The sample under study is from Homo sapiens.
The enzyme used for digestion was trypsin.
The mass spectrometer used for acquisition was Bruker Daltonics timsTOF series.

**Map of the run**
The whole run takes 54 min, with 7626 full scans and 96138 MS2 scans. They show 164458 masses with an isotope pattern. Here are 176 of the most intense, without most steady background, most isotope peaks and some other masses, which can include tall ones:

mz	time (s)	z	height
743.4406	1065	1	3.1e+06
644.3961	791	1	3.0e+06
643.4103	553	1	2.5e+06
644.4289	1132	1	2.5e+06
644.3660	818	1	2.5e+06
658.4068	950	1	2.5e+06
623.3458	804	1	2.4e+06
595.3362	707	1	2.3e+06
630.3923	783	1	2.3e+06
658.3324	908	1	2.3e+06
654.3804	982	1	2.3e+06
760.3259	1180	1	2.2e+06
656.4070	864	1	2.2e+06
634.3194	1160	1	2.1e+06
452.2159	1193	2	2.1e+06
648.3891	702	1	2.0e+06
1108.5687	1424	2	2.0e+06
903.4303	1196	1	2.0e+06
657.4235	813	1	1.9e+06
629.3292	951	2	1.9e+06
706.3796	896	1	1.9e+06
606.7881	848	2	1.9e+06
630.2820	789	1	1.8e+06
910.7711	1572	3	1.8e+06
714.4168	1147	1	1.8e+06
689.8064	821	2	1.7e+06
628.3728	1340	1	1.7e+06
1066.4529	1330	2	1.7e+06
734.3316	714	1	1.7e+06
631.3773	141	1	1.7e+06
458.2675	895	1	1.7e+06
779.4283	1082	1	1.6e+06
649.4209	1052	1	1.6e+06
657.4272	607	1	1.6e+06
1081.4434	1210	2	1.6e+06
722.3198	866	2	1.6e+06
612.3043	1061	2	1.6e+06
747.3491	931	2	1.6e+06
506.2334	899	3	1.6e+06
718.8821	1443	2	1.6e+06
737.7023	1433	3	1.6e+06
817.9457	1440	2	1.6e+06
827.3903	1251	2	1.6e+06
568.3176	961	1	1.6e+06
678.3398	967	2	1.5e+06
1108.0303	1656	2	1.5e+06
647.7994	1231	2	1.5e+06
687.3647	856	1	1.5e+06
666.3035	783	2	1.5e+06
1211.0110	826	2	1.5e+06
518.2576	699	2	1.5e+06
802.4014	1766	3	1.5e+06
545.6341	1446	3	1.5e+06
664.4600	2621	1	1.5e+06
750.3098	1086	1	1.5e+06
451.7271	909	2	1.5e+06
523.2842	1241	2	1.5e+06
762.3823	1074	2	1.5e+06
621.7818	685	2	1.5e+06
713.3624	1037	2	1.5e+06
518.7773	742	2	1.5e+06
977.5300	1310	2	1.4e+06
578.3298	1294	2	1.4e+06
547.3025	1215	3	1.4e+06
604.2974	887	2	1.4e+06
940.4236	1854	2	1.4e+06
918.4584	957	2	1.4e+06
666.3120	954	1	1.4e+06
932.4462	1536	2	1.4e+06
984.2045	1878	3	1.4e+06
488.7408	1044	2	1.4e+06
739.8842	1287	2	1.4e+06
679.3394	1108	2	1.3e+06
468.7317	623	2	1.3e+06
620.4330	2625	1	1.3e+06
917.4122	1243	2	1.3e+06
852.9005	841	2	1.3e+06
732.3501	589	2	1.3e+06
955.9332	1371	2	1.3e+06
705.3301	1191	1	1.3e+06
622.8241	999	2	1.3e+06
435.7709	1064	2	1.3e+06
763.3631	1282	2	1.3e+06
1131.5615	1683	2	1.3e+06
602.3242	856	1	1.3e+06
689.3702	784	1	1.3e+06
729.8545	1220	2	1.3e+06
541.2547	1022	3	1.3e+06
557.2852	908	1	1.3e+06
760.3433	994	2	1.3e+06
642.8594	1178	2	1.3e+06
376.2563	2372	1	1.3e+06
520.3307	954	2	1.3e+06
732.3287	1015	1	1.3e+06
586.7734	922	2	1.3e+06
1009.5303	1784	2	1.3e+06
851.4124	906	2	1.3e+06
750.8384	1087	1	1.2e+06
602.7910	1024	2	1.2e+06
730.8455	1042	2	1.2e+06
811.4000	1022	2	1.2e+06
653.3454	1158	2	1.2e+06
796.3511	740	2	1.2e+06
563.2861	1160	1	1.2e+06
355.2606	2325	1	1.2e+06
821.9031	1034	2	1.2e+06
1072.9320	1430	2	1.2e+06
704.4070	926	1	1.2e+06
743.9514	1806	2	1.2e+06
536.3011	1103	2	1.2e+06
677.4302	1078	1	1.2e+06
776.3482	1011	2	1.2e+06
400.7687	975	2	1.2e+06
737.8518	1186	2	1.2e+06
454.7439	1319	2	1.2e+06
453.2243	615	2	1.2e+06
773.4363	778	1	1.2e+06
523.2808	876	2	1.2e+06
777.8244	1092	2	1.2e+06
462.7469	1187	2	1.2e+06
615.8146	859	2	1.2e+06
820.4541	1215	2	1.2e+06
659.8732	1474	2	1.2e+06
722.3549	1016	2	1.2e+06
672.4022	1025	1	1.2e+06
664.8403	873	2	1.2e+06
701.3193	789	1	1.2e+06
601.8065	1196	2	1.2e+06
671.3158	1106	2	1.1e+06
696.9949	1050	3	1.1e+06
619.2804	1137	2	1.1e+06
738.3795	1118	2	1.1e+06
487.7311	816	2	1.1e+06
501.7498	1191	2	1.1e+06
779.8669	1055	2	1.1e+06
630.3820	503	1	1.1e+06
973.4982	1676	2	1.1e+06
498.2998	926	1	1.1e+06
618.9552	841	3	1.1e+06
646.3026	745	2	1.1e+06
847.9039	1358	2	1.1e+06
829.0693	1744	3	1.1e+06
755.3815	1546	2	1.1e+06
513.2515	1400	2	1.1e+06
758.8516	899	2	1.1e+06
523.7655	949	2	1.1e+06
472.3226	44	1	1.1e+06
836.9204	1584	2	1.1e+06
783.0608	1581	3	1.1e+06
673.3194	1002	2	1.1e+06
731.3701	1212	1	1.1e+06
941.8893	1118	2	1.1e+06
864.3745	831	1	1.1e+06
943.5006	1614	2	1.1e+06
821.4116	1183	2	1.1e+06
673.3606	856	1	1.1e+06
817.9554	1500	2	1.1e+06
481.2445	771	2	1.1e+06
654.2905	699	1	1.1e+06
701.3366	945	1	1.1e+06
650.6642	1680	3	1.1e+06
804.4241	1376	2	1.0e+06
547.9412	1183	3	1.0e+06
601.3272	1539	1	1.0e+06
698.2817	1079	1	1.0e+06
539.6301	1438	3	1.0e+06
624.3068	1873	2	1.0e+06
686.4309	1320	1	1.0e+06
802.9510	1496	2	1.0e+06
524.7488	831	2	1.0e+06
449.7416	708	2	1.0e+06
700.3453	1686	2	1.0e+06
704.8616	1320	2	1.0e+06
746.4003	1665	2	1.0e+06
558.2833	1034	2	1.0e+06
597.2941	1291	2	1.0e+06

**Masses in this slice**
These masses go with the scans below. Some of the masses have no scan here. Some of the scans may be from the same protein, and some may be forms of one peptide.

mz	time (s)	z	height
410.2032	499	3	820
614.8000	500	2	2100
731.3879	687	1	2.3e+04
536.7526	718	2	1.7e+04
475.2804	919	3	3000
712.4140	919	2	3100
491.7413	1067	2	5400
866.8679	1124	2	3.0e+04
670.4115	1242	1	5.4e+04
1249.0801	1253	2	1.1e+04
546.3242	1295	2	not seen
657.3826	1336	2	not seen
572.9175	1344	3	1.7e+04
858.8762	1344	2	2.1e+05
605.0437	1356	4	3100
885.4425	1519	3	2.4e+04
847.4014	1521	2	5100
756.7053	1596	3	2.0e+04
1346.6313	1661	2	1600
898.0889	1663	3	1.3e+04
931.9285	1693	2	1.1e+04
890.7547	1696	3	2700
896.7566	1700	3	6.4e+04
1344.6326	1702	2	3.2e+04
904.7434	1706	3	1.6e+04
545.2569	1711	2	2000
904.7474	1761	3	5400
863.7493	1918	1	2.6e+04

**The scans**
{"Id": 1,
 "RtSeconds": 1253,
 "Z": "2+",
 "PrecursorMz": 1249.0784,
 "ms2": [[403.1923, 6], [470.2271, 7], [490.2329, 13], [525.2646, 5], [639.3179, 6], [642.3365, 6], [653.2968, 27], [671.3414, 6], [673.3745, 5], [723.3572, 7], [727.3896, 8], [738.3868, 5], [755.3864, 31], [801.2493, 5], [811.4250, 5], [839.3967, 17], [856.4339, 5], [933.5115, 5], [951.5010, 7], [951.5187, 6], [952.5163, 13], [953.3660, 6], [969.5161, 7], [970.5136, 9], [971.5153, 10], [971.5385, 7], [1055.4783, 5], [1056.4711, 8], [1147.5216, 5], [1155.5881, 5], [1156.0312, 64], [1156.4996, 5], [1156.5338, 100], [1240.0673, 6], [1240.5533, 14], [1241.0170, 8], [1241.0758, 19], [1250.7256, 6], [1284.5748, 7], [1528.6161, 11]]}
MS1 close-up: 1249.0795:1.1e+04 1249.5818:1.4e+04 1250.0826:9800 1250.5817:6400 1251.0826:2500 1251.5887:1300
First choice: SVPVGDTVTINC(+57.02)QASQ(+0.98)SVYSNNR [moderate, 75%]; or SVPVGDTVTINC(+57.02)Q(+0.98)ASQSVYSNNR [very low, 5%]; or SVPVGDTVTIN(+0.98)C(+57.02)QASQSVYSNNR [very low, 5%]
Too few site-determining ions to place the modification firmly.
Fragment ions for the first candidate: 1156.5338 y21(2+) iso1, 1156.0312 y21(2+), 755.3864 b8, 653.2968 y5, 839.3967 y7, 1240.5533 precursor-NH3(2+), 490.2329 y4, 1528.6161 y13, 727.3896 a8, 969.5161 b10, 951.5187 b10-H2O, 1240.0673 precursor-H2O(2+), 856.4339 b9, 1055.4783 y9, 1147.5216 y21-NH3(2+)

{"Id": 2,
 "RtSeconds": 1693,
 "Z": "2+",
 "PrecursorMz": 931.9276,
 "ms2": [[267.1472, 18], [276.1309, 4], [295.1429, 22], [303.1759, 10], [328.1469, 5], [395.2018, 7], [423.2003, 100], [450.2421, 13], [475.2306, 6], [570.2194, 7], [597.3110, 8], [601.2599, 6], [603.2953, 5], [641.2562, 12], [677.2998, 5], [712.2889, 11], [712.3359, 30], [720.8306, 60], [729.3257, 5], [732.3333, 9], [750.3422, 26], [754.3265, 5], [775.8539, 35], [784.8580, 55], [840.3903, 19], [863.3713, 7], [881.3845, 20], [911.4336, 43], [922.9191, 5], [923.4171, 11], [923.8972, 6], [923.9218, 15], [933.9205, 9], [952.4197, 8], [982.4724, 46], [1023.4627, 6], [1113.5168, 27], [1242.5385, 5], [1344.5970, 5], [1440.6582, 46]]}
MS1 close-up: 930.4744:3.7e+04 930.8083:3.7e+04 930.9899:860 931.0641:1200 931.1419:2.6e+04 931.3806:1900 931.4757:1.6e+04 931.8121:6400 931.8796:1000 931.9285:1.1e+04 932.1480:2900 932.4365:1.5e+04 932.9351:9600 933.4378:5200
First choice: FFQPTEMAAQDFFQR [very high, 99%]
From: AP-2 complex subunit alpha-1 (AP2A1, O95782)
Fragment ions: 423.2003 b3, 720.8306 y12(2+), 784.8580 y13(2+), 1440.6582 y12, 982.4724 y8, 911.4336 y7, 775.8539 y13-H2O(2+), 712.3359 y5, 1113.5168 y9, 750.3422 b6, 295.1429 b2, 881.3845 b7, 840.3903 y6, 267.1472 a2, 923.9218 precursor-NH3(2+) iso1, 450.2421 y3, 923.4171 precursor-NH3(2+), 303.1759 y2, 732.3333 b6-H2O, 597.3110 y4, 952.4197 b8, 863.3713 b7-H2O, 395.2018 a3, 601.2599 int(PTEMAA), 1023.4627 b9, 328.1469 int(PTE), 603.2953 b5-H2O, 922.9191 precursor-H2O(2+), 1242.5385 y10, 276.1309 int(FQ)

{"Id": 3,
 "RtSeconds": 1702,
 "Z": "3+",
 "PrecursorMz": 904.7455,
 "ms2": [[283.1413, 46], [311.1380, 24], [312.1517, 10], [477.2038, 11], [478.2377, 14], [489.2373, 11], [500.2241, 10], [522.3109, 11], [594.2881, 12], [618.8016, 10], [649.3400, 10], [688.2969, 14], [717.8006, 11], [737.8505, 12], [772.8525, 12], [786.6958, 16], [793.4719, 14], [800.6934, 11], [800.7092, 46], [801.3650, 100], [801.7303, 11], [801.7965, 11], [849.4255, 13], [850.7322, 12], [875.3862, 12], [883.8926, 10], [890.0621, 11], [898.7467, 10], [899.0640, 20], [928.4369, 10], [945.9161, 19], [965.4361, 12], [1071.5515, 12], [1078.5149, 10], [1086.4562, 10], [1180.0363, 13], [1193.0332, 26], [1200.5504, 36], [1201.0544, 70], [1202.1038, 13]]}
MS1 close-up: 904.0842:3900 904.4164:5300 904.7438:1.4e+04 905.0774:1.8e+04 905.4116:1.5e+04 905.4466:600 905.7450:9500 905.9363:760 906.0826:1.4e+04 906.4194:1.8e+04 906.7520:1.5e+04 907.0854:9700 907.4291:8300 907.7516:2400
First choice: YFPDVTVTWEVDGTTQTTGIENSK with an aluminium ion in place of three protons (+23.958 Da) (unlocalised) [low, 40%]; or something else [low, 60%]
Fragment ions: 801.3650 y22(3+), 283.1413 a2, 1193.0332 y22-NH3(2+), 311.1380 b2, 899.0640 precursor-NH3(3+), 945.9161 y17(2+), 688.2969 y13(2+), 849.4255 y8, 312.1517 int(PDV), 618.8016 y12(2+), 898.7467 precursor-H2O(3+)

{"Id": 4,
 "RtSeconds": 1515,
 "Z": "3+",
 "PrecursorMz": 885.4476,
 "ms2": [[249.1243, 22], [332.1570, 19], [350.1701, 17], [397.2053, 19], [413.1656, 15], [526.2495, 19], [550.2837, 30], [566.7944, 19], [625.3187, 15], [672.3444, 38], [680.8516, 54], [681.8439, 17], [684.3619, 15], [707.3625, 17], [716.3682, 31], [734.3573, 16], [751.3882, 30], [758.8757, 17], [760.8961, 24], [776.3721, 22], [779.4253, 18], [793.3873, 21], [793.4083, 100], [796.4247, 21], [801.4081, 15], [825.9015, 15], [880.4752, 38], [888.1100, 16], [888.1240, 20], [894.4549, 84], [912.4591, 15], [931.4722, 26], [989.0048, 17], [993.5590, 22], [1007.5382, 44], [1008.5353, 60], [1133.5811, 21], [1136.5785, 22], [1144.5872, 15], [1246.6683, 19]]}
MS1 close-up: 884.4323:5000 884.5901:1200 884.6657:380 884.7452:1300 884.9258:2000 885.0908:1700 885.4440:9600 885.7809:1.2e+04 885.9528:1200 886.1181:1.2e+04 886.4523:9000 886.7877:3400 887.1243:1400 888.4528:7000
First choice: no peptide assigned

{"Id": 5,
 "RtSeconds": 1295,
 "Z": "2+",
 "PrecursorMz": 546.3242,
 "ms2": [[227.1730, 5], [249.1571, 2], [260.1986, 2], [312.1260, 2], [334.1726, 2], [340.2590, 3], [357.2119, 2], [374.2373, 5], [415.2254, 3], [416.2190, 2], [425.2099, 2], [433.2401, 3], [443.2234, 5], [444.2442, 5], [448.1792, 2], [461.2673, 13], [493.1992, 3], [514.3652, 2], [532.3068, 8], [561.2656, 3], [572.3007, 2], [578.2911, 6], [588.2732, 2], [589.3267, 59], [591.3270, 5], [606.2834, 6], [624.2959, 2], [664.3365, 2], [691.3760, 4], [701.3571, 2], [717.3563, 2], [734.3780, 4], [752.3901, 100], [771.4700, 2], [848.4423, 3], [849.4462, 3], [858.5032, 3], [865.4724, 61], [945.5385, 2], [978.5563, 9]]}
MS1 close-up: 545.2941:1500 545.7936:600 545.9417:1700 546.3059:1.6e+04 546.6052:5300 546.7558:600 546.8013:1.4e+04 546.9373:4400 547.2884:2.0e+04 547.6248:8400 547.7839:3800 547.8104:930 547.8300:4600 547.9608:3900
First choice: IIIYTNNLK [very high, 99%]
From: Glutaredoxin domain-containing cysteine-rich protein 2 (GRXCR2, A6NFK2)
Fragment ions: 752.3901 y6, 865.4724 y7, 589.3267 y5, 978.5563 y8, 443.2234 int(TNNL), 227.1730 b2, 374.2373 y3, 734.3780 y6-H2O, 340.2590 b3, 493.1992 int(YTNN), 433.2401 y7(2+), 848.4423 y7-NH3, 945.5385 b8, 357.2119 y3-NH3, 260.1986 y2, 572.3007 y5-NH3

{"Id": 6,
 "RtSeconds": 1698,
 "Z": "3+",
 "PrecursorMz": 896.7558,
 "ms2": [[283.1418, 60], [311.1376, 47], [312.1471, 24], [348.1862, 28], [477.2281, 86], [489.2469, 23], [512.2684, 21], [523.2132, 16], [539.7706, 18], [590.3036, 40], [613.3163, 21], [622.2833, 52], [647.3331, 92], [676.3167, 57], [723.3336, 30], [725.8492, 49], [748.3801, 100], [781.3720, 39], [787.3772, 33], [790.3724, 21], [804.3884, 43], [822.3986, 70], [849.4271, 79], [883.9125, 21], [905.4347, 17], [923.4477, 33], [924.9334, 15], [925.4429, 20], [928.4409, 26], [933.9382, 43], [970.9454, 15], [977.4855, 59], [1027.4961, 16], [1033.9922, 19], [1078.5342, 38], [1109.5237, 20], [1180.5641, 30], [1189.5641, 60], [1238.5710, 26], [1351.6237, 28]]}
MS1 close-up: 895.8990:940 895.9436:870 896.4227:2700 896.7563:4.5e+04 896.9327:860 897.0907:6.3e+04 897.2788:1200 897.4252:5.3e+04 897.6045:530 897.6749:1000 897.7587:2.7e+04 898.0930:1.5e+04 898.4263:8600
First choice: YFPDVTVTWEVDGTTQTTGIENSK [very high, 99%]
Fragment ions: 748.3801 y7, 647.3331 y6, 477.2281 y4, 849.4271 y8, 822.3986 b7, 1189.5641 y22(2+), 283.1418 a2, 977.4855 y9, 676.3167 y13(2+), 622.2833 b5, 725.8492 y14(2+), 311.1376 b2, 933.9382 y17(2+), 804.3884 b7-H2O, 781.3720 y15-H2O(2+), 1078.5342 y10, 923.4477 b8, 723.3336 b6, 1180.5641 y22-H2O(2+), 1351.6237 y13, 348.1862 y3, 1238.5710 b10, 489.2469 y9(2+), 512.2684 int(PDVTV), 613.3163 int(PDVTVT), 790.3724 y15(2+), 925.4429 y17-H2O(2+) iso1, 1109.5237 b9, 1033.9922 y19(2+), 539.7706 y10(2+), 905.4347 b8-H2O, 523.2132 b4, 924.9334 y17-H2O(2+)

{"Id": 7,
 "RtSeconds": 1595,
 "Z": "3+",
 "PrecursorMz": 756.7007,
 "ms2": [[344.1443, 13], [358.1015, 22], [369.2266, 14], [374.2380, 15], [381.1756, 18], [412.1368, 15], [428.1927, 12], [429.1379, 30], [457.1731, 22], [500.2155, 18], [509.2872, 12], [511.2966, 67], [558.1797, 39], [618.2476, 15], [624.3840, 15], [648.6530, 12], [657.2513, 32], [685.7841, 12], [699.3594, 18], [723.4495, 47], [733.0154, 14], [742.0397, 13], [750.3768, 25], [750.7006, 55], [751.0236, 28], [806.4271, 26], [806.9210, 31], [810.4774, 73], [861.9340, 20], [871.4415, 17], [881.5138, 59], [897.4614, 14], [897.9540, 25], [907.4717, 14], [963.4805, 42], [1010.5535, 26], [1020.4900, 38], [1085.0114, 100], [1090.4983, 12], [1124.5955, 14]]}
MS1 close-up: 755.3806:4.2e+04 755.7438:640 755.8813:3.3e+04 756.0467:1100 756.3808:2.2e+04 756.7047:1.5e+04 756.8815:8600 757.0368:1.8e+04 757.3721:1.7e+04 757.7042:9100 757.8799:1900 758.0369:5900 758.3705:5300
First choice: unassigned

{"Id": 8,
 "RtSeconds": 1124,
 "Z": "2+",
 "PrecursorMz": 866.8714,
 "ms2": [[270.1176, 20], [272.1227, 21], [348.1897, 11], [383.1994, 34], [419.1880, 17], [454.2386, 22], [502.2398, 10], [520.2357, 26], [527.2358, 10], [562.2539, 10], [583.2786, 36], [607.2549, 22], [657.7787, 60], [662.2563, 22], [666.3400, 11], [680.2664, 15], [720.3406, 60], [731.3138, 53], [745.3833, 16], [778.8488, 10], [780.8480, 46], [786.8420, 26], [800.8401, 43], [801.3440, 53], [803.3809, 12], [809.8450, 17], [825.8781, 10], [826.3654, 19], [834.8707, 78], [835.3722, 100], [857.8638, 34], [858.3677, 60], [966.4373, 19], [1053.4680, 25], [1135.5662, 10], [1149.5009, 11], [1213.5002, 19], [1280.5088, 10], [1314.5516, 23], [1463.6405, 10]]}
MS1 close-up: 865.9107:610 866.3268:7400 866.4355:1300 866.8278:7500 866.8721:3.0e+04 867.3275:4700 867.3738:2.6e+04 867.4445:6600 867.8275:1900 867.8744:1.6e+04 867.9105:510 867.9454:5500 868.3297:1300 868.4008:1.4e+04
First choice: GDVFTC(+57.02)SVM(+15.99)HEALHN [very high, 99%]
Fragment ions: 835.3722 precursor-CH4SO(2+) iso1, 834.8707 precursor-CH4SO(2+), 720.3406 y6, 858.3677 precursor-NH3(2+), 657.7787 y11(2+), 731.3138 y12(2+), 801.3440 b14(2+) iso1, 780.8480 y13(2+), 800.8401 b14(2+), 583.2786 y5, 857.8638 precursor-H2O(2+), 383.1994 y3, 520.2357 b5, 1053.4680 y9, 1314.5516 y11, 454.2386 y4, 662.2563 b6-H2O, 607.2549 y10(2+), 272.1227 b3, 270.1176 y2, 1213.5002 y10, 966.4373 y8, 419.1880 b4, 680.2664 b6, 348.1897 int(VFT), 1149.5009 y10-CH4SO, 1463.6405 b13, 527.2358 y9(2+)

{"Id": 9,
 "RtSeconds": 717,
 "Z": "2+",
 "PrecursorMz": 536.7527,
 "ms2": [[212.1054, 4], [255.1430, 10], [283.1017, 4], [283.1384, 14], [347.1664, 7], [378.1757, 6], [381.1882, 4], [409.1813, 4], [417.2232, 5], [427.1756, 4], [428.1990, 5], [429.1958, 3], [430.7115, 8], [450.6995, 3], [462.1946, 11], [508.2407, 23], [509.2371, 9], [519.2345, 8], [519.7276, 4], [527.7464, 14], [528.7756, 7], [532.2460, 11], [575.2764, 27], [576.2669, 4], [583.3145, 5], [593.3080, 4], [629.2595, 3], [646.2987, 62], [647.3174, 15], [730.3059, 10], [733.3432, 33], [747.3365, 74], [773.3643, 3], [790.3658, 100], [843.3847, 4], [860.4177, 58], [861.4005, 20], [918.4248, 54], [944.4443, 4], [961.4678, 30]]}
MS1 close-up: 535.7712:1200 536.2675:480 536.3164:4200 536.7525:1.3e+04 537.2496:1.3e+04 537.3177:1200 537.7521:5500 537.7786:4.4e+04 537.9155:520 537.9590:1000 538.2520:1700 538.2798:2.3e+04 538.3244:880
First choice: GPGAGSALDDGR [very high, 99%]
From: AP-2 complex subunit alpha-1 (AP2A1, O95782)
Fragment ions: 790.3658 y8, 918.4248 y10, 733.3432 y7, 575.2764 y5, 508.2407 y11(2+), 861.4005 y9, 527.7464 precursor-H2O(2+), 283.1384 b4, 462.1946 y4, 255.1430 a4, 347.1664 y3, 409.1813 b6-H2O, 212.1054 b3, 843.3847 y9-H2O, 593.3080 b8-H2O

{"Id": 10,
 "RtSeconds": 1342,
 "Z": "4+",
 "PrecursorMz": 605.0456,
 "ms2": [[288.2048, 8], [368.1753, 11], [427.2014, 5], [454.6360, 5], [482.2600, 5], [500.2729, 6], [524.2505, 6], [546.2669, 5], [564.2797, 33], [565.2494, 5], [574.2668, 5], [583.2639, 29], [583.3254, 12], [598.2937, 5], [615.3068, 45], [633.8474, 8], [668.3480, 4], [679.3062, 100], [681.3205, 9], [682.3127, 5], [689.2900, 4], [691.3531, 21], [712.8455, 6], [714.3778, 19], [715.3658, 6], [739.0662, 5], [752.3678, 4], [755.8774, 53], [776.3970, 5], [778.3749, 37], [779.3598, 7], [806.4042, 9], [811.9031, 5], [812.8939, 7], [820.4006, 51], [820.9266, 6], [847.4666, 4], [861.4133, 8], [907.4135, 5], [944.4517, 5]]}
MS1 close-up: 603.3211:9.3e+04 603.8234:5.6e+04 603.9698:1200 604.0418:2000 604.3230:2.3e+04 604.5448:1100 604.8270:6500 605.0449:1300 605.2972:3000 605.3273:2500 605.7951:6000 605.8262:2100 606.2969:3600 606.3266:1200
First choice: AESIDALSNKHSKEEC(+57.02)SSLPSK [low, 60%]; or something else [low, 40%]
From: DNA polymerase kappa (POLK, Q9UBT6), if the peptide is right
Fragment ions: 755.8774 b14(2+), 820.4006 b15(2+), 778.3749 y7, 691.3531 b13(2+), 574.2668 y10-NH3(2+), 907.4135 y8

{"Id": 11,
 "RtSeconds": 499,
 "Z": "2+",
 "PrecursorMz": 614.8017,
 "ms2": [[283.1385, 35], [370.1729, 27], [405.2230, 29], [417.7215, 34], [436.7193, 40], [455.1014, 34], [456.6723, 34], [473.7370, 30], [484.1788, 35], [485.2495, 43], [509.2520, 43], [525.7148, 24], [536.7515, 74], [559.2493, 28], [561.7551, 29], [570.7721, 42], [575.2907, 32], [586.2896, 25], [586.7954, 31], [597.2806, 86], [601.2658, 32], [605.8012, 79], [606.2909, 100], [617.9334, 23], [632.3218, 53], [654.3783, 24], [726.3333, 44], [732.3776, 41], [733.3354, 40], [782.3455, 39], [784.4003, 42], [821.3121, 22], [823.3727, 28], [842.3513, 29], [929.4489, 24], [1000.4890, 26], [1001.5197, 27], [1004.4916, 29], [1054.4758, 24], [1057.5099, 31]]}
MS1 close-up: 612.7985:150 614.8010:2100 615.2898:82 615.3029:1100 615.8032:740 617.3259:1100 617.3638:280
First choice: GPGAGSALDDGRR [high, 90%]
From: AP-2 complex subunit alpha-1 (AP2A1, O95782)
Fragment ions: 606.2909 precursor-NH3(2+), 605.8012 precursor-H2O(2+), 726.3333 b9, 485.2495 y4-H2O, 509.2520 y10(2+), 784.4003 y7-H2O, 436.7193 y8-NH3(2+), 283.1385 b4, 601.2658 y5-NH3, 586.7954 y12(2+) iso1, 1057.5099 y11-NH3, 473.7370 y9(2+), 1000.4890 y10-NH3, 586.2896 y12(2+), 929.4489 y9-NH3, 1054.4758 b12

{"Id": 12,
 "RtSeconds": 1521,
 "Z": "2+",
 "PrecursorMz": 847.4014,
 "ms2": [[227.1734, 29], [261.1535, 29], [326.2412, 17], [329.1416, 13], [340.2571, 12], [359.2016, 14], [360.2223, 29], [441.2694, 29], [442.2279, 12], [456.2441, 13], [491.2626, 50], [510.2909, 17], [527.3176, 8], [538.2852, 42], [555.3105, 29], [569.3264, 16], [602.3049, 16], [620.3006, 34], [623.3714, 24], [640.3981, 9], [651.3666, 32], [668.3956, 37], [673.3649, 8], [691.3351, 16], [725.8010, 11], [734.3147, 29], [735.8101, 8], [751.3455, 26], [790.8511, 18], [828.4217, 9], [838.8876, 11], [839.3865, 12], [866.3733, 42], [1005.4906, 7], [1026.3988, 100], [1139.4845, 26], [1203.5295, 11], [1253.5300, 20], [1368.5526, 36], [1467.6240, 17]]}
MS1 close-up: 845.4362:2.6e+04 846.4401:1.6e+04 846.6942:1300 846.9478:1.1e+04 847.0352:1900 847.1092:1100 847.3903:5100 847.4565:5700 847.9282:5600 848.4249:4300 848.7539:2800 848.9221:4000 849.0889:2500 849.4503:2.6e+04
First choice: ILVDNLC(+57.02)DMEMVNK [very high, 99%]
From: Protein phosphatase 1 regulatory subunit 12A (PPP1R12A, O14974)
Fragment ions: 1026.3988 y8, 491.2626 y4, 538.2852 b5-NH3, 866.3733 y7, 668.3956 b6, 1368.5526 y11, 620.3006 y5, 651.3666 b6-NH3, 360.2223 y3, 555.3105 b5, 261.1535 y2, 734.3147 y12(2+), 227.1734 b2, 441.2694 b4, 1139.4845 y9, 751.3455 y6, 1253.5300 y10, 790.8511 y13(2+), 1467.6240 y12, 326.2412 b3, 329.1416 int(VDN), 442.2279 int(LVDN), 839.3865 precursor-NH3(2+) iso1, 725.8010 y12-NH3(2+), 1203.5295 b10, 838.8876 precursor-NH3(2+), 828.4217 b7, 640.3981 a6, 527.3176 a5

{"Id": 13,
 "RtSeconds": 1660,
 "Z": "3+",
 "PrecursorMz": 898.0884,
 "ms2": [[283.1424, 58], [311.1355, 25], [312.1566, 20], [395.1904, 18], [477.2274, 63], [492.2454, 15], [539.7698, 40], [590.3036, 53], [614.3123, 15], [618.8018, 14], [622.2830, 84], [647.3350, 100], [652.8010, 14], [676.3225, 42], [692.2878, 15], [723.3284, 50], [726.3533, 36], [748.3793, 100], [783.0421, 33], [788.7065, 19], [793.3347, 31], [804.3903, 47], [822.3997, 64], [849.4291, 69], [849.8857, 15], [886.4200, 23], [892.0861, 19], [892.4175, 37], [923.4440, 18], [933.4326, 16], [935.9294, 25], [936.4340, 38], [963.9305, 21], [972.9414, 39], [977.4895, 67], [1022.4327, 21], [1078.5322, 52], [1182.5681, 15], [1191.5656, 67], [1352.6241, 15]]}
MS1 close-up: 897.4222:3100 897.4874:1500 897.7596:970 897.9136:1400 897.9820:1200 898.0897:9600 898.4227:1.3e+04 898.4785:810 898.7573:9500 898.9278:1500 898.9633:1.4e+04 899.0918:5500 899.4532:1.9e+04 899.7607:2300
Compared with scan 6, the neutral mass is about 4.00 Da heavier. Shared peaks include that scan's y4, y6, y7, y8, y9, y10, y10(2+) and y13(2+). Moved by the same mass, divided by the ion's charge: that scan's y17(2+) to 935.9294, y22(2+) to 1191.5656.
First choice: YFPDVTVTW(+3.99)EVDGTTQTTGIENSK [high, 85%]; or something else [very low, 15%]
Fragment ions: 647.3350 y6, 748.3793 y7, 622.2830 b5, 849.4291 y8, 977.4895 y9, 1191.5656 y22(2+), 822.3997 b7, 477.2274 y4, 283.1424 a2, 590.3036 y5, 1078.5322 y10, 723.3284 b6, 804.3903 b7-H2O, 676.3225 y13(2+), 539.7698 y10(2+), 936.4340 y17(2+) iso1, 892.4175 precursor-NH3(3+), 311.1355 b2, 935.9294 y17(2+), 892.0861 precursor-H2O(3+), 923.4440 b8, 1182.5681 y22-H2O(2+), 492.2454 int(TVTW(+3.99)), 618.8018 y12(2+)

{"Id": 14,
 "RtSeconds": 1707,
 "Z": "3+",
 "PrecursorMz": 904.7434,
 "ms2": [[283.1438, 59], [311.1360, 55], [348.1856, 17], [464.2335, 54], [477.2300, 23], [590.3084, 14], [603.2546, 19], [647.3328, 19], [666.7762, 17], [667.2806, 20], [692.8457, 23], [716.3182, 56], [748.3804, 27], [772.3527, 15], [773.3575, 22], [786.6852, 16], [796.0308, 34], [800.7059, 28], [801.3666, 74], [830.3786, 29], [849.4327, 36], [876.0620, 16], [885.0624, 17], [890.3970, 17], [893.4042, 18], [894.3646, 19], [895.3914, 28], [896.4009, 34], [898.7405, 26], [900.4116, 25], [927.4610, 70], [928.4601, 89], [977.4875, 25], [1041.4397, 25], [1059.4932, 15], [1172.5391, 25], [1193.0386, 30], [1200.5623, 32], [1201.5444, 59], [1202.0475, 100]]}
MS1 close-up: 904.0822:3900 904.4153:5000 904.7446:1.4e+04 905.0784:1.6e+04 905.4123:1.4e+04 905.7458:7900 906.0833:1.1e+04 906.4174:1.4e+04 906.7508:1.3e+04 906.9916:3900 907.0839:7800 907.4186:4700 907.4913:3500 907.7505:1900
First choice: YFPDVTVTWEVDGTTQTTGIENSK and an aluminium ion in place of three protons (+23.958 Da), position not fixed by the fragments [low, 40%]; or something else [low, 60%]
Fragment ions: 1202.0475 y22(2+) iso1, 801.3666 y22(3+), 1201.5444 y22(2+), 283.1438 a2, 311.1360 b2, 849.4327 y8, 1193.0386 y22-NH3(2+), 895.3914 y16(2+), 748.3804 y7, 898.7405 precursor-H2O(3+), 977.4875 y9, 477.2300 y4, 647.3328 y6, 348.1856 y3, 590.3084 y5

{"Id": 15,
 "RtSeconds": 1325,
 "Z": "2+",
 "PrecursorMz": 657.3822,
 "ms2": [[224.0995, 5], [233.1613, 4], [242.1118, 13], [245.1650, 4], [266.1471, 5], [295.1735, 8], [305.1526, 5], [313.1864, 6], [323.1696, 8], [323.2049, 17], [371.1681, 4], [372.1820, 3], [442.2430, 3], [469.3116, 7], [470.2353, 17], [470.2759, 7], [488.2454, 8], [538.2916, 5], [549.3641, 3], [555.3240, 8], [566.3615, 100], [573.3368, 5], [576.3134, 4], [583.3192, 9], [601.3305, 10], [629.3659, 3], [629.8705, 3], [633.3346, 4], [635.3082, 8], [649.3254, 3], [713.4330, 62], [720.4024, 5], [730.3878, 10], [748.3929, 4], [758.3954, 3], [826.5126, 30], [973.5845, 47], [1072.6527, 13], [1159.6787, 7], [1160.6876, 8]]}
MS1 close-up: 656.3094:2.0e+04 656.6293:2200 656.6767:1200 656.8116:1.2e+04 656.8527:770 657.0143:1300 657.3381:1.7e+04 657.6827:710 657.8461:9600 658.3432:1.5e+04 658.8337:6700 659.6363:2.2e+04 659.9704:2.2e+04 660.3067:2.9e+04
First choice: GPSVFIFPPKPK [low, 50%]; or GPSVFLFPPKPK [low, 50%]
The I/L forms fit the peaks equally well.
Fragment ions for the first candidate: 566.3615 y5, 713.4330 y6, 973.5845 y8, 826.5126 y7, 323.2049 int(PPK), 470.2353 b5-H2O, 1072.6527 y9, 242.1118 b3, 730.3878 b7-H2O, 601.3305 b6, 583.3192 b6-H2O, 1160.6876 y10 iso1, 323.1696 b4-H2O, 488.2454 b5, 1159.6787 y10, 470.2759 int(FPPK), 469.3116 y4, 573.3368 a6, 720.4024 a7, 224.0995 b3-H2O, 748.3929 b7

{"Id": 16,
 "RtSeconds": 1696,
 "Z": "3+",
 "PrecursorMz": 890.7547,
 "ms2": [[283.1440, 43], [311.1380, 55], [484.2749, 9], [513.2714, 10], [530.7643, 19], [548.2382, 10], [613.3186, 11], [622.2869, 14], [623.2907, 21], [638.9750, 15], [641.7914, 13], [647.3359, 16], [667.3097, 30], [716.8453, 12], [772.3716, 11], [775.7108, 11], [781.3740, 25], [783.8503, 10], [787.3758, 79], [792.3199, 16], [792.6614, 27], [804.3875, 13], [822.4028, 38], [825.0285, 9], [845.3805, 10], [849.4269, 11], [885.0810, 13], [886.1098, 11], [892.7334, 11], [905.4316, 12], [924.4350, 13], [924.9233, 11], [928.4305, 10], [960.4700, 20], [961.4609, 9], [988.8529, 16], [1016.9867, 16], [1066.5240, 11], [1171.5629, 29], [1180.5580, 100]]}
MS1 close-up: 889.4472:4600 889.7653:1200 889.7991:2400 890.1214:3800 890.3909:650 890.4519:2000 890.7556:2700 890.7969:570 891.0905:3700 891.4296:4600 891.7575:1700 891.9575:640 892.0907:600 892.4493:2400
First choice: YFPDVTVTWEVDGTT(-18.01)QTTGIENSK [very low, 15%]; or YFPDVTVTWEVD(-18.01)GTTQTTGIENSK [very low, 10%]; or YFPDVTVTWEVDGT(-18.01)TQTTGIENSK [very low, 10%]; or something else [moderate, 65%]
Too few site-determining ions to place the modification firmly.
Fragment ions for the first candidate: 1180.5580 y22(2+), 787.3758 y22(3+), 311.1380 b2, 283.1440 a2, 822.4028 b7, 667.3097 y13(2+), 1171.5629 y22-H2O(2+), 781.3740 y15(2+), 960.4700 y9-NH3, 530.7643 y10(2+), 647.3359 y6, 622.2869 b5, 885.0810 precursor-NH3(3+), 804.3875 b7-H2O, 905.4316 b8-H2O, 716.8453 y14(2+), 613.3186 int(PDVTVT), 924.9233 y17(2+), 849.4269 y8, 772.3716 y15-H2O(2+)

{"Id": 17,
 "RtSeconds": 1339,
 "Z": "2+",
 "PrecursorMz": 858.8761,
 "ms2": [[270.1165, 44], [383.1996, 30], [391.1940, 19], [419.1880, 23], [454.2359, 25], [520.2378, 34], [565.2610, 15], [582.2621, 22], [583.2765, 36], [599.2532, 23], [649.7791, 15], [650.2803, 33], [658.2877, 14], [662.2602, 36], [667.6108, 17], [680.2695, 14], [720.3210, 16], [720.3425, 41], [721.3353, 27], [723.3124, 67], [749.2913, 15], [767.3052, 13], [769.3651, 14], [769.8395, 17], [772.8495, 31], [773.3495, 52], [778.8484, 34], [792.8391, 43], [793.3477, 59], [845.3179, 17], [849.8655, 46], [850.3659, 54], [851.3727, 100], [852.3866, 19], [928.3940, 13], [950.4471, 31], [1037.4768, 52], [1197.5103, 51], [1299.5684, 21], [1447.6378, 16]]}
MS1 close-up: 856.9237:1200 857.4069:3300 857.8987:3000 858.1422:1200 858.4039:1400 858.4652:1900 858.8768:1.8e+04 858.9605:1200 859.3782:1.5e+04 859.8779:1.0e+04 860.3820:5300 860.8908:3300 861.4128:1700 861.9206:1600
Against scan 8, the neutral mass is about 15.99 Da lighter. Shared peaks include that scan's b4, b5, b6, y2, y3, y4, y5 and y6. Moved by the same mass, divided by the ion's charge: scan 8's b13 to 1447.6378, b14(2+) to 792.8391, y8 to 950.4471, y9 to 1037.4768, y10 to 1197.5103.
First choice: GDVFTC(+57.02)SVMHEALHN [very high, 99%]
Fragment ions: 851.3727 y7, 723.3124 y12(2+), 793.3477 b14(2+) iso1, 850.3659 precursor-NH3(2+), 1037.4768 y9, 773.3495 y13(2+) iso1, 1197.5103 y10, 849.8655 precursor-H2O(2+), 270.1165 y2, 792.8391 b14(2+), 720.3425 y6, 583.2765 y5, 662.2602 b6-H2O, 520.2378 b5, 950.4471 y8, 772.8495 y13(2+), 383.1996 y3, 454.2359 y4, 599.2532 y10(2+), 419.1880 b4, 391.1940 a4, 1447.6378 b13, 565.2610 y5-H2O, 649.7791 y11(2+), 749.2913 b7-H2O, 680.2695 b6, 767.3052 b7

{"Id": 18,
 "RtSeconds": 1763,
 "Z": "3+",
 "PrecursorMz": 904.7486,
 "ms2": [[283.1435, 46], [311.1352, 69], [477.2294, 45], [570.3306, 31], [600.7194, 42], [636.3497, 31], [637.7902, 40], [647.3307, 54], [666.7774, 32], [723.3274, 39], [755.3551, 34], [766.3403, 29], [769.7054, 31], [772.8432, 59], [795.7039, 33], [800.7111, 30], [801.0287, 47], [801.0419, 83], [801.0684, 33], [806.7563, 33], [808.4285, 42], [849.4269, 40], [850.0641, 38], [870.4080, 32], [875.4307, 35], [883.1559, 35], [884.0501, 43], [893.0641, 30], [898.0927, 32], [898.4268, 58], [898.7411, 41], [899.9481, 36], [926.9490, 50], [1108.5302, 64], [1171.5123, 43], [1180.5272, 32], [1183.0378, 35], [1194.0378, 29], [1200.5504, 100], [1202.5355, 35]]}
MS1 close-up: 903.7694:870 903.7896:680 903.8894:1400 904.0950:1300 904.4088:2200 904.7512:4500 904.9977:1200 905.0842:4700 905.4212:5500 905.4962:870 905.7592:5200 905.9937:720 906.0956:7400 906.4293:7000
First choice: YFPDVTVTWEVDGTTQTTGIENSK with an aluminium ion in place of three protons (+23.958 Da) (unlocalised) [low, 40%]; or something else [low, 60%]
Fragment ions: 311.1352 b2, 647.3307 y6, 283.1435 a2, 477.2294 y4, 898.7411 precursor-H2O(3+), 849.4269 y8, 723.3274 b6

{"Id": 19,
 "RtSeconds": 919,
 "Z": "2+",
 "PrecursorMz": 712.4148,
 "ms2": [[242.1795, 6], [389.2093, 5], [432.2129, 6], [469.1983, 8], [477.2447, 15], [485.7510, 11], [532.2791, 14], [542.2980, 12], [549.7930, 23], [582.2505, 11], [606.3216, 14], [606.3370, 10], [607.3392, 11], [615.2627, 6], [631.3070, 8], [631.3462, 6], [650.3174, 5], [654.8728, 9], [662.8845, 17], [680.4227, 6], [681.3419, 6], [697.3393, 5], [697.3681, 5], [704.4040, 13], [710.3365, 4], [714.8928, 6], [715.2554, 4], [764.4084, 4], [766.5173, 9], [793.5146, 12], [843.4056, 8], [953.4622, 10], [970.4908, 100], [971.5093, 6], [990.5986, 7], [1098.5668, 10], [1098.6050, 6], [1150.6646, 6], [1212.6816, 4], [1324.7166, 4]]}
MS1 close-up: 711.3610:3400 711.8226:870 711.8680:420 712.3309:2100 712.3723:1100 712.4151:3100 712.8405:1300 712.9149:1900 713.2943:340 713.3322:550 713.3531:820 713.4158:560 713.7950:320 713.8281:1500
First choice: VLIKPEIQNNQK [very high, 99%]
From: Pleckstrin homology domain-containing family A member 5 (PLEKHA5, Q9HAU0)
Fragment ions: 970.4908 y8, 549.7930 y9(2+), 662.8845 y11(2+), 477.2447 y8-NH3(2+), 793.5146 b7, 485.7510 y8(2+), 606.3370 y10(2+), 953.4622 y8-NH3, 631.3070 y5, 1098.6050 y9, 680.4227 b6, 389.2093 y3

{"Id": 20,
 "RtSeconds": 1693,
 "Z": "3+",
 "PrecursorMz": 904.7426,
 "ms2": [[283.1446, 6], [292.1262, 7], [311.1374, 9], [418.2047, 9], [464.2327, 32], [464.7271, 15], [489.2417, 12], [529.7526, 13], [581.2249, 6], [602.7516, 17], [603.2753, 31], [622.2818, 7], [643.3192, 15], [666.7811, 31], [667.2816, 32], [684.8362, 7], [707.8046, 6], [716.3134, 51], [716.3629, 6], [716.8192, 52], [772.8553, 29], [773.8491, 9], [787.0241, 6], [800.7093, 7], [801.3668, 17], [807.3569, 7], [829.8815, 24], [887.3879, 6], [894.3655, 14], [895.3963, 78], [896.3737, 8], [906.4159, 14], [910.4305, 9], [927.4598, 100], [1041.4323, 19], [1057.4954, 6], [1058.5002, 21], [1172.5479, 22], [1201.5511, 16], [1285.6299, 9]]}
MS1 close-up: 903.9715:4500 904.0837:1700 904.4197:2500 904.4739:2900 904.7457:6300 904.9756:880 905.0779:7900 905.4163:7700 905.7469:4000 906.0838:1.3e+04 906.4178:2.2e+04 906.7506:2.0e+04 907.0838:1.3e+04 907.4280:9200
First choice: no peptide assigned

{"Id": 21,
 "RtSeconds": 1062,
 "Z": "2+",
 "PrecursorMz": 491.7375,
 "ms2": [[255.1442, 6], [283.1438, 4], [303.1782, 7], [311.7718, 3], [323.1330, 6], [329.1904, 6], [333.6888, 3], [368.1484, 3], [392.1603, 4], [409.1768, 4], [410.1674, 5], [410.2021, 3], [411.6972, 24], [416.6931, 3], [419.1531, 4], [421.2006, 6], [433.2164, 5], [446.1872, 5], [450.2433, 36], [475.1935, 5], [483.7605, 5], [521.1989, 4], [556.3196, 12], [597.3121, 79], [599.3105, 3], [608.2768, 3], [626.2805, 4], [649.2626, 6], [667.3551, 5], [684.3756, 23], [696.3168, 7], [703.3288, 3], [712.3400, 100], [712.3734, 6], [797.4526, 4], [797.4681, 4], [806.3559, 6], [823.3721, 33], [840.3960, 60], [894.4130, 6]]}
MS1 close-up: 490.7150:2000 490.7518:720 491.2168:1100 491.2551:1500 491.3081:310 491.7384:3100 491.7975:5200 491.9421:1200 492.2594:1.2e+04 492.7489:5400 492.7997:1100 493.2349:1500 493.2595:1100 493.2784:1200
Compared with scan 2, the neutral mass is about 880.38 Da lighter. The peaks in common include scan 2's y2, y3, y4, y5 and y6.
First choice: AAQDFFQR [very high, 99%]
From: AP-2 complex subunit alpha-1 (AP2A1, O95782)
Fragment ions: 712.3400 y5, 597.3121 y4, 840.3960 y6, 450.2433 y3, 823.3721 y6-NH3, 411.6972 y6-H2O(2+), 303.1782 y2, 894.4130 y7-NH3, 433.2164 y3-NH3, 410.1674 int(DFF)

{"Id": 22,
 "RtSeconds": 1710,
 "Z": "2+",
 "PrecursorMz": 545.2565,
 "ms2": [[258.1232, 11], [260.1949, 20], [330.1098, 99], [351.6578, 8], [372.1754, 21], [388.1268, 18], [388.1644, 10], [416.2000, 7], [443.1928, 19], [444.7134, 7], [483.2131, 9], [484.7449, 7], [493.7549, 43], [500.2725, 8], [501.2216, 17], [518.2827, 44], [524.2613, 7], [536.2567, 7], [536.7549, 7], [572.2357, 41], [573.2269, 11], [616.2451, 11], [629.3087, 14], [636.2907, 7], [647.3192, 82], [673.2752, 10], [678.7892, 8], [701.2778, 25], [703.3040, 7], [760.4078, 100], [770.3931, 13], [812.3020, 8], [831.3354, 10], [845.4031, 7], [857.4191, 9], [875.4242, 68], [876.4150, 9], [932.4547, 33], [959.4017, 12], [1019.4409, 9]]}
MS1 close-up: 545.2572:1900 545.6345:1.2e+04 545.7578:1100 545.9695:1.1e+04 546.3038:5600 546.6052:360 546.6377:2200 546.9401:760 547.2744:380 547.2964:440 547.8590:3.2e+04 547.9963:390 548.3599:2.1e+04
First choice: IS(-18.01)EMEEELK [low, 50%]; or ISE(-18.01)MEEELK [very low, 35%]; or something else [very low, 15%]
Too few site-determining ions to place the modification firmly.
From: Protein phosphatase 1 regulatory subunit 12A (PPP1R12A, O14974)
Fragment ions for the first candidate: 330.1098 int(S(-18.01)EM), 647.3192 y5, 518.2827 y4, 572.2357 b5, 701.2778 b6, 372.1754 int(EEL), 260.1949 y2, 443.1928 b4, 629.3087 y5-H2O, 959.4017 y8-NH3, 812.3020 b7-H2O, 500.2725 y4-H2O, 536.2567 precursor-H2O(2+), 536.7549 precursor-H2O(2+) iso1

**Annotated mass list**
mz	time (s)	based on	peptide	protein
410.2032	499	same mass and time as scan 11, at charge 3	GPGAGSALDDGRR	AP2A1
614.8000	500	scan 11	GPGAGSALDDGRR	AP2A1
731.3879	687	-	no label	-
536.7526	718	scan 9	GPGAGSALDDGR	AP2A1
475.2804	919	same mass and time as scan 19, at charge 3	VLIKPEIQNNQK	PLEKHA5
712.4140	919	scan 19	VLIKPEIQNNQK	PLEKHA5
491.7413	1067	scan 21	AAQDFFQR	AP2A1
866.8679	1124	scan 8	GDVFTC(+57.02)SVM(+15.99)HEALHN	-
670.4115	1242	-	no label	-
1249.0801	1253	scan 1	SVPVGDTVTINC(+57.02)QASQ(+0.98)SVYSNNR (site uncertain)	-
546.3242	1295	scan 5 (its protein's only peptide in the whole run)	IIIYTNNLK	GRXCR2 (rests on one peptide)
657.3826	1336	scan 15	GPSVFIFPPKPK (I or L uncertain)	-
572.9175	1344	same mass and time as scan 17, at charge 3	GDVFTC(+57.02)SVMHEALHN	-
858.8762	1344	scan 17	GDVFTC(+57.02)SVMHEALHN	-
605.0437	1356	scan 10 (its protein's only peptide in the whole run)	AESIDALSNKHSKEEC(+57.02)SSLPSK (uncertain)	POLK, if the peptide is right (rests on one peptide)
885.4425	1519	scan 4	no label	-
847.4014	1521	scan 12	ILVDNLC(+57.02)DMEMVNK	PPP1R12A
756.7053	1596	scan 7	no label	-
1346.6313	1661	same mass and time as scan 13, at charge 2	YFPDVTVTW(+3.99)EVDGTTQTTGIENSK	-
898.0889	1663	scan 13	YFPDVTVTW(+3.99)EVDGTTQTTGIENSK	-
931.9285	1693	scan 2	FFQPTEMAAQDFFQR	AP2A1
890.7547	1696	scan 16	YFPDVTVTWEVDGTT(-18.01)QTTGIENSK (only a guess)	-
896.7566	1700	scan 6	YFPDVTVTWEVDGTTQTTGIENSK	-
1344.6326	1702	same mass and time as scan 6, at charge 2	YFPDVTVTWEVDGTTQTTGIENSK	-
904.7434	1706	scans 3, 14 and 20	YFPDVTVTWEVDGTTQTTGIENSK with an aluminium ion in place of three protons (+23.958 Da); the site is not settled (only a guess)	-
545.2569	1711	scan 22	IS(-18.01)EMEEELK (site uncertain)	PPP1R12A
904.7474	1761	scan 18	YFPDVTVTWEVDGTTQTTGIENSK plus an aluminium ion in place of three protons (+23.958 Da), site not determined (only a guess)	-
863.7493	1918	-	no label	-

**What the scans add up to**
- Scans 2, 9, 11 and 21: 4 peptides of AP-2 complex subunit alpha-1 (AP2A1, O95782). These scans cover residues 621-633 and 864-878 of its 977 residues.
- Scans 12 and 22: 2 peptides of Protein phosphatase 1 regulatory subunit 12A (PPP1R12A, O14974). These scans cover residues 250-263 and 994-1002 of its 1030 residues.